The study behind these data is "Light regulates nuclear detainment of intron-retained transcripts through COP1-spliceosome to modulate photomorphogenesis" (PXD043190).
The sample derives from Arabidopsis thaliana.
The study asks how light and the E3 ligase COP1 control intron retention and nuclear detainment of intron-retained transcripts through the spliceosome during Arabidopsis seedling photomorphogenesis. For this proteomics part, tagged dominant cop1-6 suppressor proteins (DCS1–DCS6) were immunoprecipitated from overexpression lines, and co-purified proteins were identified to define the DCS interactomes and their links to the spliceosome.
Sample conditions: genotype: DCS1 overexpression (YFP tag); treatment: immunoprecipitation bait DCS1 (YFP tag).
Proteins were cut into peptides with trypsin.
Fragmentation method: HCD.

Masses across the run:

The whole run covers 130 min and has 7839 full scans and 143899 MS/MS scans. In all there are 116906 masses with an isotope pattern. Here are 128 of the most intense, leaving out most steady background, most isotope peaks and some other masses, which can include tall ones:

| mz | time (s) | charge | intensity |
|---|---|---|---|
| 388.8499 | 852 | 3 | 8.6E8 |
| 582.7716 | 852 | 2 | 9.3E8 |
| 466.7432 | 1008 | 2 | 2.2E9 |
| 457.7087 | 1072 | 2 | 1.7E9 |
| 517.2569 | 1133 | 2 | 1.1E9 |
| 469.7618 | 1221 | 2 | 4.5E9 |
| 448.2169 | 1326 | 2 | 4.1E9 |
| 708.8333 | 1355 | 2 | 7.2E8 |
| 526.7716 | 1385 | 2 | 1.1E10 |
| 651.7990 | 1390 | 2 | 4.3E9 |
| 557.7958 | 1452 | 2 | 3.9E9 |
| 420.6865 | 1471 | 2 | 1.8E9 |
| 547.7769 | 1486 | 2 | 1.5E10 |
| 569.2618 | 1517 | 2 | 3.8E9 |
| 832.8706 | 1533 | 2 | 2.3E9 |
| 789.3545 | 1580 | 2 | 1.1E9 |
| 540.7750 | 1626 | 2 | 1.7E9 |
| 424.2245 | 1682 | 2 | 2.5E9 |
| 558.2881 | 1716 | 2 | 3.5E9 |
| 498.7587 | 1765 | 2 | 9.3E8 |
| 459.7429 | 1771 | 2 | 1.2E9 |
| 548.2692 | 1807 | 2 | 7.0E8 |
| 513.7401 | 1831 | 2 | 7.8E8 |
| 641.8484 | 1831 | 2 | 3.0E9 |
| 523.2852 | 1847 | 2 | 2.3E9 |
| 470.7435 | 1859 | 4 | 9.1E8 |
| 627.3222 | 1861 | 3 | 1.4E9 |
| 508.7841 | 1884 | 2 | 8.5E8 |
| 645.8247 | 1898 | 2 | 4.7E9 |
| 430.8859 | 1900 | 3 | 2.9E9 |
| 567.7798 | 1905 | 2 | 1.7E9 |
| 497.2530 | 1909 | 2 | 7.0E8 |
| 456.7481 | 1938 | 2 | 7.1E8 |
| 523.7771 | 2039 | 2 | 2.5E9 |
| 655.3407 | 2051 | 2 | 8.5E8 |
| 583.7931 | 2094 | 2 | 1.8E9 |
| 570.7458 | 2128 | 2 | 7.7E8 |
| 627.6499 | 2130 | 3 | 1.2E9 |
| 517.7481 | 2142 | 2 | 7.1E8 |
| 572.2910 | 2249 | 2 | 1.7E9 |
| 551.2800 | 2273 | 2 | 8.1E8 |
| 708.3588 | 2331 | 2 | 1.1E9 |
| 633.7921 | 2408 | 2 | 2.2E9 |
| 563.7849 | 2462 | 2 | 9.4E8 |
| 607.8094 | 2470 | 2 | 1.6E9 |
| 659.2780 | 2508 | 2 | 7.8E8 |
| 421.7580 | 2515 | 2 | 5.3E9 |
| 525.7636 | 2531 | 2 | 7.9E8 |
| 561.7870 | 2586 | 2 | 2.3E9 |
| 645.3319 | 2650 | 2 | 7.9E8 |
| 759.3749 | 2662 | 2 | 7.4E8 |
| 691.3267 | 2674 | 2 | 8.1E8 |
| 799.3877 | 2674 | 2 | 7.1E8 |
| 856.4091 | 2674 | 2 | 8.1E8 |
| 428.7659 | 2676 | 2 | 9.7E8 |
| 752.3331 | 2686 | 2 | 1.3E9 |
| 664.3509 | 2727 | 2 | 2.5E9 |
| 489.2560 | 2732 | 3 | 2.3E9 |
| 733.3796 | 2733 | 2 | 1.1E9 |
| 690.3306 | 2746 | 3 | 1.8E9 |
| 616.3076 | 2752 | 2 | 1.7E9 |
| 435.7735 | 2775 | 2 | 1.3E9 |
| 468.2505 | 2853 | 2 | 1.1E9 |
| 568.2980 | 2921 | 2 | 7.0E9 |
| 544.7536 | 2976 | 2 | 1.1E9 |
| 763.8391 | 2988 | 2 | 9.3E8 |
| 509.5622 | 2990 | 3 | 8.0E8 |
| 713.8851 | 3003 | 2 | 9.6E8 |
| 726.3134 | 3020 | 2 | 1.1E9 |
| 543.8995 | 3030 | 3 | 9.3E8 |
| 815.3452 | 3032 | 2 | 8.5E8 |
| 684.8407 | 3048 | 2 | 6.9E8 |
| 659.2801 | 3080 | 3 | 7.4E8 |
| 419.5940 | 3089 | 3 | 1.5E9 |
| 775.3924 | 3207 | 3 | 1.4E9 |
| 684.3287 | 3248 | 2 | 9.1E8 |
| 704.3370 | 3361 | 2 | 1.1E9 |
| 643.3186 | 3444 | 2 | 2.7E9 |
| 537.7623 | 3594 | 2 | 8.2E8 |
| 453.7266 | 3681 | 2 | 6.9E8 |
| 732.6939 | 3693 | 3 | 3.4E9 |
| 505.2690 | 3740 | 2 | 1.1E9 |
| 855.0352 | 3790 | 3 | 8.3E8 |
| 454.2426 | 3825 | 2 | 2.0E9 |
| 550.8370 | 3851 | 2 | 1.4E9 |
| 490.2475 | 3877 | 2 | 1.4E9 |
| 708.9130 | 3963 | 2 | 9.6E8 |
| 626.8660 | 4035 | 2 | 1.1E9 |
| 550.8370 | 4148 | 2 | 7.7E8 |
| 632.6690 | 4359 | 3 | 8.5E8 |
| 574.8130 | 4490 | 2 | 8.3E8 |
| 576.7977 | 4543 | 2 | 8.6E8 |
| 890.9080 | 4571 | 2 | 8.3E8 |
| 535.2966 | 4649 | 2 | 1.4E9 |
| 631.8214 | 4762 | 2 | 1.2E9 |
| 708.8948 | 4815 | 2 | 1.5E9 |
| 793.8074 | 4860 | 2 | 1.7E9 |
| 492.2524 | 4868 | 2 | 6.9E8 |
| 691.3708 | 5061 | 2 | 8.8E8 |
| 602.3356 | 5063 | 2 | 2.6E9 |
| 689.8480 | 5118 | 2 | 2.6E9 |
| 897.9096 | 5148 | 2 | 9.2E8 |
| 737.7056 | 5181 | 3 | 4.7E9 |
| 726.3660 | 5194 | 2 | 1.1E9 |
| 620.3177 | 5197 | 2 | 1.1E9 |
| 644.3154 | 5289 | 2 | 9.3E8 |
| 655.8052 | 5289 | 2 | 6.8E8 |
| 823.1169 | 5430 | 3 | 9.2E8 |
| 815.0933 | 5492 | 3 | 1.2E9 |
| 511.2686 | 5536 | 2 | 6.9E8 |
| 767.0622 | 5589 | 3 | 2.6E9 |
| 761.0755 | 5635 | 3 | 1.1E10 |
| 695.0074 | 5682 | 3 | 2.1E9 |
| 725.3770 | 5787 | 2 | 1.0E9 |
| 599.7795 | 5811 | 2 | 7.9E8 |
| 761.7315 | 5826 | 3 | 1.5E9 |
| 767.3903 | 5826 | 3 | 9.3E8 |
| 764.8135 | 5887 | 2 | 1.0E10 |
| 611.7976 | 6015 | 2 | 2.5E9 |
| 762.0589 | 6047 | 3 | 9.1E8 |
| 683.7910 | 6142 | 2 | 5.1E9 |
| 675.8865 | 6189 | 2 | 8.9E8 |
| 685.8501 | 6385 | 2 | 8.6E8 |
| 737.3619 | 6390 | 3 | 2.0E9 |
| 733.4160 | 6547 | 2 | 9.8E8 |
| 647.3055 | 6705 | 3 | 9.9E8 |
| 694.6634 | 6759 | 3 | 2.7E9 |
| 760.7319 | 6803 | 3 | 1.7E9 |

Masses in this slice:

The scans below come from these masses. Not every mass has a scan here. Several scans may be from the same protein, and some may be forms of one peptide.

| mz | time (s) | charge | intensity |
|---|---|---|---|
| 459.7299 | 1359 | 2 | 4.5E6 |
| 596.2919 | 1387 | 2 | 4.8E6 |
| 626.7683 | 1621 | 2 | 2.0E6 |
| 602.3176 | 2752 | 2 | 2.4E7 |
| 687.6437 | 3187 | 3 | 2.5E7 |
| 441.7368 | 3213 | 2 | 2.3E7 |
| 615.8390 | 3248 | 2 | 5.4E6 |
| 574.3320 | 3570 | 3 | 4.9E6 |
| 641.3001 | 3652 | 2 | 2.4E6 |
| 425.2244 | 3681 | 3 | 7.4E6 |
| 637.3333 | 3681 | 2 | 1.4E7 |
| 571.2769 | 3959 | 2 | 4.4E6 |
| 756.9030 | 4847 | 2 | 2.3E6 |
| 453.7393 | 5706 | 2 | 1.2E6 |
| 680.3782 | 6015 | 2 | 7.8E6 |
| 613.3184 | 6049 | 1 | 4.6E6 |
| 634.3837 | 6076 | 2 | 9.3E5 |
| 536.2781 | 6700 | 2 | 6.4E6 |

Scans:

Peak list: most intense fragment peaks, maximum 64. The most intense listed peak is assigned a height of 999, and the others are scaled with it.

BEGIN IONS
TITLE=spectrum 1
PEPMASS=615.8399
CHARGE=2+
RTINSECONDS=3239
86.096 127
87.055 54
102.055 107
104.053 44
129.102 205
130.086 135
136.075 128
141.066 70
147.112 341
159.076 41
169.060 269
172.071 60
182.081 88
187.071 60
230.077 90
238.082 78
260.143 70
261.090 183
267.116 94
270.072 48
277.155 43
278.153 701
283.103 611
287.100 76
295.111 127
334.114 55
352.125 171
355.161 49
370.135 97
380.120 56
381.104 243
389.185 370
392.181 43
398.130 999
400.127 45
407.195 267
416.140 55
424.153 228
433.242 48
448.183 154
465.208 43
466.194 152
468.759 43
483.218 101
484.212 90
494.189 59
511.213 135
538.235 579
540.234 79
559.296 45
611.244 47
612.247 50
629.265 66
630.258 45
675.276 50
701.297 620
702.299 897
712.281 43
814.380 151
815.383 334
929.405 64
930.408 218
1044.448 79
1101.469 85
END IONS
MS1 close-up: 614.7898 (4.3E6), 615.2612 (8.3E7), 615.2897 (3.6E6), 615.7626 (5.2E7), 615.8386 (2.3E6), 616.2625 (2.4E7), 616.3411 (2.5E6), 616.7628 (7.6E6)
Peptide: not identified

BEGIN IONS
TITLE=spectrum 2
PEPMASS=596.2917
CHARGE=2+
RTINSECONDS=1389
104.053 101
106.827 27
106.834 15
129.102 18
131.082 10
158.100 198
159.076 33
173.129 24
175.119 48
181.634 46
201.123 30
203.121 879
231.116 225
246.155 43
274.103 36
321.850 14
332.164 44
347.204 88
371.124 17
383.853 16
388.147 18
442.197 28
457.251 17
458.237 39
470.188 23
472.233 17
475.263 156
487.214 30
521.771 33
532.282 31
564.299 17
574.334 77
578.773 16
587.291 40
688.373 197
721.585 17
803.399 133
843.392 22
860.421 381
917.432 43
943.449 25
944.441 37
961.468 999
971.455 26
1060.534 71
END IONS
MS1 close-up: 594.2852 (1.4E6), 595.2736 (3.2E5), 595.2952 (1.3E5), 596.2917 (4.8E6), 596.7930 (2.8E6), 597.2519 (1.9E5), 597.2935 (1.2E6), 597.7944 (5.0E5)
Peptide: MVTGDNVQTAR
Certainty: 0.99
Protein: Calcium-transporting ATPase 8, plasma membrane-type (ACA8, Q9LF79)
Fragment assignments:
175.119	y1
246.155	y2
347.204	y3
475.263	y4
574.334	y5
688.373	y6
803.399	y7
860.421	y8
961.468	y9
1060.534	y10
231.116	b2
332.164	b3
457.251	y4-H2O
458.237	y4-NH3
843.392	y8-NH3
944.441	y9-NH3
472.233	y9-H2O^2
521.771	y10-H2O^2
203.121	a2
587.291	prec-H2O^2
131.082	int TG-CO
159.076	int TG
173.129	int VT-CO
201.123	int VT
274.103	int TGD
388.147	int TGDN
104.053	immonium M

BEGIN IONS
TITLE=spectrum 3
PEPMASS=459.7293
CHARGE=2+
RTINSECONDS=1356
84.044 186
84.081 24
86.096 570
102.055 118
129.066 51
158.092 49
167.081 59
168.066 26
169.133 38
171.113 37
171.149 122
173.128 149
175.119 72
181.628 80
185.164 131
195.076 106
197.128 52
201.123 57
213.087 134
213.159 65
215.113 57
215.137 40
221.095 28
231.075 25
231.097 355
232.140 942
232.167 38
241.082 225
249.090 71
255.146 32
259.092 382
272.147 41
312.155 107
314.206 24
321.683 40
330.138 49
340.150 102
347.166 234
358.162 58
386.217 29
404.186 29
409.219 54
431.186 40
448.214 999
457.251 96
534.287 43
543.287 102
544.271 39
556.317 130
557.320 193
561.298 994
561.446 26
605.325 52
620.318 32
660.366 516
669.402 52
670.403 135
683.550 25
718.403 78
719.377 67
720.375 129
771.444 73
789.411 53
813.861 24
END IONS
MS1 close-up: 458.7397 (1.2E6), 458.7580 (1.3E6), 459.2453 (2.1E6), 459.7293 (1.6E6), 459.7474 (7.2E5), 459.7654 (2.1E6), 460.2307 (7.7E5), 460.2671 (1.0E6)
Peptide: EEVLTDGR
Certainty: 0.99
Protein: APE1 (AXX17_At5g36010, A0A384KYJ2)
Fragment assignments:
175.119	y1
232.140	y2
347.166	y3
448.214	y4
561.298	y5
660.366	y6
789.411	y7
259.092	b2
358.162	b3
158.092	y1-NH3
215.113	y2-NH3
330.138	y3-NH3
431.186	y4-NH3
543.287	y5-H2O
544.271	y5-NH3
272.147	y5-H2O^2
321.683	y6-H2O^2
241.082	b2-H2O
340.150	b3-H2O
102.055	a1
231.097	a2
185.164	int VL-CO
197.128	int LT-H2O
213.159	int VL
215.137	int LT
314.206	int VLT
84.044	immonium E-H2O
86.096	immonium L/I

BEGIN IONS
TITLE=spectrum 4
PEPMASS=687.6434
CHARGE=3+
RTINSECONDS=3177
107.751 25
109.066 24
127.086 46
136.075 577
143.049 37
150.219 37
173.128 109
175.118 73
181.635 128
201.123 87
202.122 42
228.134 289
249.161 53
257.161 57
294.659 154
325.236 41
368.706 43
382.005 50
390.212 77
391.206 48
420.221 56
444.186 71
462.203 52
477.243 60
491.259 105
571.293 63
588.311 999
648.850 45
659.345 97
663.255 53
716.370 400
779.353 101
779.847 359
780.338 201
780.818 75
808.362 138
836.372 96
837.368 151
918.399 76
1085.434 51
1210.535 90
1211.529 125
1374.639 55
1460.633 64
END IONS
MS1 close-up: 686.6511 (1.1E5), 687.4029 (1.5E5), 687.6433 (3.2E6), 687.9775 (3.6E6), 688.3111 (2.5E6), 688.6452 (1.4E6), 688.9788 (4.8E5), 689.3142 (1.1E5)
Peptide: no reliable match

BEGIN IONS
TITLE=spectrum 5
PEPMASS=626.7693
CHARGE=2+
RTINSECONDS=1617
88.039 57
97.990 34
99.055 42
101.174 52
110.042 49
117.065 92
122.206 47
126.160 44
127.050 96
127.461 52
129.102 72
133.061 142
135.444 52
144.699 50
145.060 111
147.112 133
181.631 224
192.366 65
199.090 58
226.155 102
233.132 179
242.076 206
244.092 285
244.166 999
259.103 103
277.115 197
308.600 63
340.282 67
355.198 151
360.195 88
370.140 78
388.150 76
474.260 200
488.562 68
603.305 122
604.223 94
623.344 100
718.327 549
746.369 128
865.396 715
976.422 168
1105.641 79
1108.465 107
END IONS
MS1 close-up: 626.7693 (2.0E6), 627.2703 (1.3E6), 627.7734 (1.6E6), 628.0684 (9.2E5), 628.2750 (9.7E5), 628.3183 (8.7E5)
Peptide: GSDQFDETEPK
Certainty: 0.99
Protein: Protein NRT1/ PTR FAMILY 6.3 (NPF6.3, Q05085)
Fragment assignments:
147.112	y1
244.166	y2
474.260	y4
603.305	y5
718.327	y6
865.396	y7
1108.465	y9
145.060	b2
388.150	b4
129.102	y1-H2O
226.155	y2-H2O
355.198	y3-H2O
976.422	y8-NH3
127.050	b2-H2O
242.076	b3-H2O
370.140	b4-H2O
117.065	a2
244.092	int DQ
88.039	immonium D

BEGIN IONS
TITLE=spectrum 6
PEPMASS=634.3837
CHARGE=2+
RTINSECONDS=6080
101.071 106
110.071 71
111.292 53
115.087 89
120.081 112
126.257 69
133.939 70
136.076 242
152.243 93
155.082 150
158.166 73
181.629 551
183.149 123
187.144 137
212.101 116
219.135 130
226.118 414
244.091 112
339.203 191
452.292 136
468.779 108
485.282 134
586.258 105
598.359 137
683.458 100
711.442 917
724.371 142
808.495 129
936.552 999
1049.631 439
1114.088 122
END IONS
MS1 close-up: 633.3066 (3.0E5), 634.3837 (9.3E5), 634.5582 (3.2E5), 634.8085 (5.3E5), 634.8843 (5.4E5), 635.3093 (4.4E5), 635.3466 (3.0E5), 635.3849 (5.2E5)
Peptide: KLQDILPQIIS
Certainty: 0.99
Protein: Nascent polypeptide-associated complex subunit beta (At1g73230, Q9CAT7) (or a close relative)
Fragment assignments:
219.135	y2
598.359	b5
711.442	b6
808.495	b7
936.552	b8
468.779	b8^2
1049.631	b9
226.118	int PQ
339.203	int LPQ
101.071	immonium Q

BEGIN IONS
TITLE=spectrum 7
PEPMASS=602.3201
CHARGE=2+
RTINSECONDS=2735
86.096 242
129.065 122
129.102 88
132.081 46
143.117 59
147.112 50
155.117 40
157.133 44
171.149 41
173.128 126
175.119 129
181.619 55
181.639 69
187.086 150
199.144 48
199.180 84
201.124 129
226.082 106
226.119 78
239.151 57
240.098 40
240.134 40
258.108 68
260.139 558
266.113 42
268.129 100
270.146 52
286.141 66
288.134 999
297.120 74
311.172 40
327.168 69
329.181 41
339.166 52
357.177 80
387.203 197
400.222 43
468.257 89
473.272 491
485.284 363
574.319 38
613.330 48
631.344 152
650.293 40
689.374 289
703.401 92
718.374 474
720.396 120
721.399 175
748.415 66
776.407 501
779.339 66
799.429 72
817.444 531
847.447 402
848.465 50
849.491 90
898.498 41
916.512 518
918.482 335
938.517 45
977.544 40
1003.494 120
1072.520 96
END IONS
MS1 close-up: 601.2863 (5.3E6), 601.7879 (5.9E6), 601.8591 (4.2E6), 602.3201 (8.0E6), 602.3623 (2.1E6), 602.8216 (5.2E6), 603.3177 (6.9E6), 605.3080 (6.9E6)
Peptide: TWVVSGTPQTK
Certainty: 0.99
Protein: Nascent polypeptide-associated complex subunit beta (At1g73230, Q9CAT7)
Fragment assignments:
147.112	y1
473.272	y4
574.319	y5
631.344	y6
718.374	y7
817.444	y8
916.512	y9
288.134	b2
387.203	b3
129.102	y1-H2O
613.330	y6-H2O
799.429	y8-H2O
400.222	y8-H2O^2
898.498	y9-H2O
468.257	b4-H2O
260.139	a2
171.149	int VV-CO
199.144	int VV
226.119	int PQ
327.168	int TPQ

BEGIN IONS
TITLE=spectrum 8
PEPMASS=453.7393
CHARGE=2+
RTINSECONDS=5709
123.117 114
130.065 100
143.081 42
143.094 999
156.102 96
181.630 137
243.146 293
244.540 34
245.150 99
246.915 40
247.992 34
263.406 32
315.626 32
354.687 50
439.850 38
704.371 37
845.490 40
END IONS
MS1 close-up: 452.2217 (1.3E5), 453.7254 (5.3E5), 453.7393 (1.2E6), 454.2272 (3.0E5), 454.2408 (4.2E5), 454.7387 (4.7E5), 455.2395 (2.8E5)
Peptide: no reliable match

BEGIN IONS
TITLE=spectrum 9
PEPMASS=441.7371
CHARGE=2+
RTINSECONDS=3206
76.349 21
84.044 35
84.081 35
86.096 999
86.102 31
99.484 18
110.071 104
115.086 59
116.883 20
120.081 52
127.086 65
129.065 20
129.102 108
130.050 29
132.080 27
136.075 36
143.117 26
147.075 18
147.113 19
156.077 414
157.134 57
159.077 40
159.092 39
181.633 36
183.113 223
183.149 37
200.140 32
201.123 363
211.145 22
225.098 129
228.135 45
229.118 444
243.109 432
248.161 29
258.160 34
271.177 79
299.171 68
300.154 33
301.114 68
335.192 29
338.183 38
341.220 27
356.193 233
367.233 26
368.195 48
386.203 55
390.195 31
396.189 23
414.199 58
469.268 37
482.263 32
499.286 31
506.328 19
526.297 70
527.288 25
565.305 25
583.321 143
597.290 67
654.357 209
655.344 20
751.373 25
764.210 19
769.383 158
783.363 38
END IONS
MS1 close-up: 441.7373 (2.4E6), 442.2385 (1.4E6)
Peptide: LDAGGILSH
Certainty: 0.99
Protein: Translocon-associated protein subunit beta (AXX17_At5g13480, A0A178UED6)
Fragment assignments:
156.077	y1
243.109	y2
356.193	y3
526.297	y5
583.321	y6
654.357	y7
769.383	y8
229.118	b2
300.154	b3
414.199	b5
225.098	y2-H2O
338.183	y3-H2O
565.305	y6-H2O
751.373	y8-H2O
396.189	b5-H2O
201.123	a2
386.203	a5
129.065	int AG
228.135	int GGI
299.171	int AGGI
301.114	int DAGG
341.220	int GGIL
86.096	immonium L/I
110.071	immonium H

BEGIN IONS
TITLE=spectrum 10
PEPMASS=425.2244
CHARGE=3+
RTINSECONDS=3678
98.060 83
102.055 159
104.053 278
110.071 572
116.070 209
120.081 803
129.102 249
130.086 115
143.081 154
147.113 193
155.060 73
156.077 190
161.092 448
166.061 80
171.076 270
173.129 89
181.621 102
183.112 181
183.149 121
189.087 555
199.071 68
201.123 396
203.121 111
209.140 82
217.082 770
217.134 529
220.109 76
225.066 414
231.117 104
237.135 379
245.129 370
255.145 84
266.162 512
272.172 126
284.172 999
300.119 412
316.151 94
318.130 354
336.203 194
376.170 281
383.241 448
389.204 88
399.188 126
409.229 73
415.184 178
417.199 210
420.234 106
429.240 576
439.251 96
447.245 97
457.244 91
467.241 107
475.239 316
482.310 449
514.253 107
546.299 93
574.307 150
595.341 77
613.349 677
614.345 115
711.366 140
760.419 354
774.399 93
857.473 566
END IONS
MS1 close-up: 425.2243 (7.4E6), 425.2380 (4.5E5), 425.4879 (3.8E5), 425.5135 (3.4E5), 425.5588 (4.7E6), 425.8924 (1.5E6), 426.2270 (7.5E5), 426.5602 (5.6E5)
Peptide: TSEVPFMVVHK
Certainty: 0.99
Protein: Translocon-associated protein subunit beta (AXX17_At5g13480, A0A178UED6)
Fragment assignments:
147.113	y1
284.172	y2
383.241	y3
482.310	y4
613.349	y5
760.419	y6
857.473	y7
429.240	y7^2
189.087	b2
318.130	b3
417.199	b4
514.253	b5
129.102	y1-H2O
130.086	y1-NH3
266.162	y2-H2O
171.076	b2-H2O
300.119	b3-H2O
399.188	b4-H2O
161.092	a2
389.204	a4
199.071	int SE-H2O
203.121	int MV-CO
209.140	int VH-CO
217.082	int SE
217.134	int PF-CO
231.117	int MV
237.135	int VH
245.129	int PF
316.151	int SEV
336.203	int VVH
376.170	int PFM
467.241	int MVVH
475.239	int VPFM
574.307	int PFMVV
711.366	int PFMVVH
102.055	immonium E
104.053	immonium M
110.071	immonium H
120.081	immonium F

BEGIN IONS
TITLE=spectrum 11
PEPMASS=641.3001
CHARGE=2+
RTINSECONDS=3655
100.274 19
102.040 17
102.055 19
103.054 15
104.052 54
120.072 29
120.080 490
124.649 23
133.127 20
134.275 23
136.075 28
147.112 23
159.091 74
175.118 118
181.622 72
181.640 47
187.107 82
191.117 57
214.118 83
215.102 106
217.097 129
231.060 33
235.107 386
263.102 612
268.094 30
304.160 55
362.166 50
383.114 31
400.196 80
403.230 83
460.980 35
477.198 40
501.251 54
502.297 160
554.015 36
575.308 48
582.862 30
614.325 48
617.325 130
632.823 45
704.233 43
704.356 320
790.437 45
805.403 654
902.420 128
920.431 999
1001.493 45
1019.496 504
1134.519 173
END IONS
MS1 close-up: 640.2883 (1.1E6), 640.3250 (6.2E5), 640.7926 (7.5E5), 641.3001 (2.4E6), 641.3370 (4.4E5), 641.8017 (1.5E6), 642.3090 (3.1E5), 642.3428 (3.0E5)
Peptide: FDVDTSDVVER
Certainty: 0.99
Protein: Protein YIP (At3g05280, A0A384K8E3)
Fragment assignments:
175.118	y1
304.160	y2
403.230	y3
502.297	y4
617.325	y5
704.356	y6
805.403	y7
920.431	y8
1019.496	y9
1134.519	y10
263.102	b2
362.166	b3
477.198	b4
902.420	y8-H2O
1001.493	y9-H2O
501.251	y9-H2O^2
235.107	a2
187.107	int DV-CO
215.102	int DV
102.055	immonium E
120.080	immonium F

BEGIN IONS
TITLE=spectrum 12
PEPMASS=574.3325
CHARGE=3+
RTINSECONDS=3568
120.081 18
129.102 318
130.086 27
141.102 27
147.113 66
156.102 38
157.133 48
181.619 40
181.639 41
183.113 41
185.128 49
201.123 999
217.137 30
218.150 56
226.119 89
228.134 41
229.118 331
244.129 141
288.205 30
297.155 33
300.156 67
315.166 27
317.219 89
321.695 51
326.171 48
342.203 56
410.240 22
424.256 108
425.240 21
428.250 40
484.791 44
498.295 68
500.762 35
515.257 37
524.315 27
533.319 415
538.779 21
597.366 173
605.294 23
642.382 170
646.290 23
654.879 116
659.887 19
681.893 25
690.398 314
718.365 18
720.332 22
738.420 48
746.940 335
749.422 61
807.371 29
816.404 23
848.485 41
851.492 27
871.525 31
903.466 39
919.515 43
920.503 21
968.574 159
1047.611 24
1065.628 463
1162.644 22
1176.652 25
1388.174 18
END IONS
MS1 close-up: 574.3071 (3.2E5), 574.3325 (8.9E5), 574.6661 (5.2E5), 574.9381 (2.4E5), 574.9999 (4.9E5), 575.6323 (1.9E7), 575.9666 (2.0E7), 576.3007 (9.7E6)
Peptide: DILADKPPTKPLDVAK
Certainty: 0.99
Protein: Translocon-associated protein subunit beta (AXX17_At5g13480, A0A178UED6)
Fragment assignments:
147.113	y1
218.150	y2
317.219	y3
642.382	y6
321.695	y6^2
871.525	y8
968.574	y9
484.791	y9^2
1065.628	y10
533.319	y10^2
597.366	y11^2
654.879	y12^2
690.398	y13^2
746.940	y14^2
498.295	y14^3
229.118	b2
342.203	b3
1176.652	b11
129.102	y1-H2O
130.086	y1-NH3
1047.611	y10-H2O
524.315	y10-H2O^2
738.420	y14-NH3^2
201.123	a2
157.133	int LA-CO
185.128	int LA
244.129	int DK
300.156	int LAD
315.166	int ADK
326.171	int PLD
424.256	int KPPT
425.240	int PLDV
428.250	int LADK

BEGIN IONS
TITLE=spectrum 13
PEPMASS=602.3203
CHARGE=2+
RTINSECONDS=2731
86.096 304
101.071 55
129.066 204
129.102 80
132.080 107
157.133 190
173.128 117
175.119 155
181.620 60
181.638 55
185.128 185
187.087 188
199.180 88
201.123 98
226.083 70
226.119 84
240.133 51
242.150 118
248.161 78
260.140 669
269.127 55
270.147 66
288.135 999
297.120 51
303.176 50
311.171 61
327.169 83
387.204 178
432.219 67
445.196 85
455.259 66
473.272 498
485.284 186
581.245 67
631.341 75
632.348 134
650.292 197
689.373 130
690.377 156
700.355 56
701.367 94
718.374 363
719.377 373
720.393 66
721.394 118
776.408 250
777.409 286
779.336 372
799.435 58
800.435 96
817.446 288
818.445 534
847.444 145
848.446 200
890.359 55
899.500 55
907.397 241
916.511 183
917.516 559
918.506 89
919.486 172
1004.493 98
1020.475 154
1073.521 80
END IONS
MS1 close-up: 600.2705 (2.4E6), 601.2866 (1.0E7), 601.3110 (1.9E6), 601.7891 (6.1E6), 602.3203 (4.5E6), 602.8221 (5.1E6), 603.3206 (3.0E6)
Same precursor as scan 7 and at about the same time. Recurring here: that scan's b2, b3, y4, y6, y7, y8 and y9.
Peptide: TWVVSGTPQTK
Certainty: 0.99
Protein: Nascent polypeptide-associated complex subunit beta (At1g73230, Q9CAT7)
Fragment assignments:
248.161	y2
473.272	y4
631.341	y6
718.374	y7
817.446	y8
916.511	y9
288.135	b2
387.204	b3
129.102	y1-H2O
455.259	y4-H2O
799.435	y8-H2O
260.140	a2
327.169	int TPQ
101.071	immonium Q

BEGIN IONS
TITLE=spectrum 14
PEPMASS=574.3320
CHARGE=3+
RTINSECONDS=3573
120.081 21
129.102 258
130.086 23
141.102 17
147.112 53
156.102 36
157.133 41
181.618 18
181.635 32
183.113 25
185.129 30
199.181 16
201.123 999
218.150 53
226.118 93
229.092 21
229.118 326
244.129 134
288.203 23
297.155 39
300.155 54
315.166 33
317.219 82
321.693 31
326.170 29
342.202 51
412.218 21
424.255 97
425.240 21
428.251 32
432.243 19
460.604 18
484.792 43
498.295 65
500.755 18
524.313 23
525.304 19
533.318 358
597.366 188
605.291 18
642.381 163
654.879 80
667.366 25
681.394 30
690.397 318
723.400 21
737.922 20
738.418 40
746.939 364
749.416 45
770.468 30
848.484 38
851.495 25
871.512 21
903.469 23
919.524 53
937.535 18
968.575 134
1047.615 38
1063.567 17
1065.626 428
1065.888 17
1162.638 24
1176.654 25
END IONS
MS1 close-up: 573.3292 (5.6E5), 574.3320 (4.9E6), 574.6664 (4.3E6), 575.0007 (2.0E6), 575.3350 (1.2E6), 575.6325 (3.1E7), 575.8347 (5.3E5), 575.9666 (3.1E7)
The same precursor as scan 12 and at about the same time. Recurring here: scan 12's y9^2, y10, y10^2, y11^2, y12^2, y13^2, y14^2 and y14^3.
Peptide: DILADKPPTKPLDVAK
Certainty: 0.99
Protein: Translocon-associated protein subunit beta (AXX17_At5g13480, A0A178UED6)
Fragment assignments:
147.112	y1
218.150	y2
317.219	y3
432.243	y4
642.381	y6
321.693	y6^2
770.468	y7
968.575	y9
484.792	y9^2
1065.626	y10
533.318	y10^2
597.366	y11^2
654.879	y12^2
690.397	y13^2
460.604	y13^3
746.939	y14^2
498.295	y14^3
229.118	b2
342.202	b3
1176.654	b11
129.102	y1-H2O
130.086	y1-NH3
1047.615	y10-H2O
524.313	y10-H2O^2
681.394	y13-H2O^2
201.123	a2
157.133	int LA-CO
185.129	int LA
244.129	int DK
300.155	int LAD
315.166	int ADK
326.170	int PLD
412.218	int ADKP
424.255	int KPPT
425.240	int PLDV
428.251	int LADK

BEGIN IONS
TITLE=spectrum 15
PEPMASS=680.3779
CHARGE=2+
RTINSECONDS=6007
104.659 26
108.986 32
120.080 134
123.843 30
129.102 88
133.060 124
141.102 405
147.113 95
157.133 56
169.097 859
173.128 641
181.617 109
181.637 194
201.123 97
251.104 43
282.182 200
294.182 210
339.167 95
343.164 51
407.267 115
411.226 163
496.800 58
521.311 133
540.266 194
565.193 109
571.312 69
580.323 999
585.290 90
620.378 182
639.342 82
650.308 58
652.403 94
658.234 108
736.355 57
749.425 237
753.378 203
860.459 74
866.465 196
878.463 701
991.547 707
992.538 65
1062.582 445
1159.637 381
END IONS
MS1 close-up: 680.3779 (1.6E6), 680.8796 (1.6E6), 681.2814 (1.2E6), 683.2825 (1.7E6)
Peptide: SIPAIEEVNIFK
Certainty: 0.99
Protein: Nascent polypeptide-associated complex subunit beta (At1g73230, Q9CAT7) (or a close relative)
Fragment assignments:
147.113	y1
294.182	y2
407.267	y3
521.311	y4
620.378	y5
749.425	y6
878.463	y7
991.547	y8
1062.582	y9
1159.637	y10
580.323	y10^2
201.123	b2
129.102	y1-H2O
860.459	y7-H2O
571.312	y10-H2O^2
173.128	a2
141.102	int PA-CO
169.097	int PA
282.182	int IPA
343.164	int EVN
411.226	int PAIE
540.266	int PAIEE
120.080	immonium F

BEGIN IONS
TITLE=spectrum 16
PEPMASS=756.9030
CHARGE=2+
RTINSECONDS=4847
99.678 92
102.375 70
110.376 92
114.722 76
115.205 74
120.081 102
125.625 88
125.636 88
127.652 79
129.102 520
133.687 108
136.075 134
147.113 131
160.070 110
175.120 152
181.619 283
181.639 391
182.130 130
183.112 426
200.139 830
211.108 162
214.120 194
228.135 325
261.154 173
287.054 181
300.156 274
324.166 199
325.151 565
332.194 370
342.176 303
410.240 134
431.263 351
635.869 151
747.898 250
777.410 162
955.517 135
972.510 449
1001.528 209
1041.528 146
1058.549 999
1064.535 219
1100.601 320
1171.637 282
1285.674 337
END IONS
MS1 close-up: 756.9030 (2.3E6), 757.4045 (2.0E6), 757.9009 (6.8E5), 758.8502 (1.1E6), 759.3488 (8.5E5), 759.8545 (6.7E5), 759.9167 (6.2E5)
Peptide: QVNIGNVDELVANK
Certainty: 0.99
Protein: DEAD-box ATP-dependent RNA helicase 14 (RH14, Q8H136) (or a close relative)
Fragment assignments:
147.113	y1
261.154	y2
332.194	y3
431.263	y4
1001.528	y9
1058.549	y10
1171.637	y11
1285.674	y12
228.135	b2
342.176	b3
129.102	y1-H2O
1041.528	y10-NH3
211.108	b2-NH3
324.166	b3-H2O
325.151	b3-NH3
1064.535	b10-H2O
200.139	a2
747.898	prec-H2O^2
214.120	int VN

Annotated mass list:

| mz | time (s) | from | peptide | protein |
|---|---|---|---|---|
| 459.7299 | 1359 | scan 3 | EEVLTDGR | APE1 (A0A384KYJ2) |
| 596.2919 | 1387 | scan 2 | MVTGDNVQTAR | ACA8 |
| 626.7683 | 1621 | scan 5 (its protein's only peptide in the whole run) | GSDQFDETEPK | NPF6.3 (rests on one peptide) |
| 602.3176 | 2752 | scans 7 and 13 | TWVVSGTPQTK | At1g73230 |
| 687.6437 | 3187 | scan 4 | unassigned | - |
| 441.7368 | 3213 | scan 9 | LDAGGILSH | Translocon-associated protein subunit beta (A0A178UED6) |
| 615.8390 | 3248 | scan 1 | unassigned | - |
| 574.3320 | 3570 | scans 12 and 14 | DILADKPPTKPLDVAK | Translocon-associated protein subunit beta (A0A178UED6) |
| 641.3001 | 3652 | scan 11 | FDVDTSDVVER | Protein YIP (A0A384K8E3) |
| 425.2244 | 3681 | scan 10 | TSEVPFMVVHK | Translocon-associated protein subunit beta (A0A178UED6) |
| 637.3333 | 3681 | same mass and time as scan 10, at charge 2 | TSEVPFMVVHK | Translocon-associated protein subunit beta (A0A178UED6) |
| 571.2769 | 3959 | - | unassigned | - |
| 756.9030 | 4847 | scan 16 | QVNIGNVDELVANK | RH14 (or a close relative) |
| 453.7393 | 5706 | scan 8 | unassigned | - |
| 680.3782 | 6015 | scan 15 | SIPAIEEVNIFK | At1g73230 (or a close relative) |
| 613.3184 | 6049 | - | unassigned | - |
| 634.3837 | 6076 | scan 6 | KLQDILPQIIS | At1g73230 (or a close relative) |
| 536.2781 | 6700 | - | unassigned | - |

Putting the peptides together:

- Scans 6, 7, 13 and 15: 3 peptides of Nascent polypeptide-associated complex subunit beta (At1g73230, Q9CAT7). These scans cover residues 50-61 and 81-102 of its 165 residues. 2 of the peptides could also come from a close relative.
- Scans 9, 10, 12 and 14: 3 peptides of Translocon-associated protein subunit beta (AXX17_At5g13480, A0A178UED6). These scans cover residues 25-35, 92-100 and 141-156 of its 195 residues.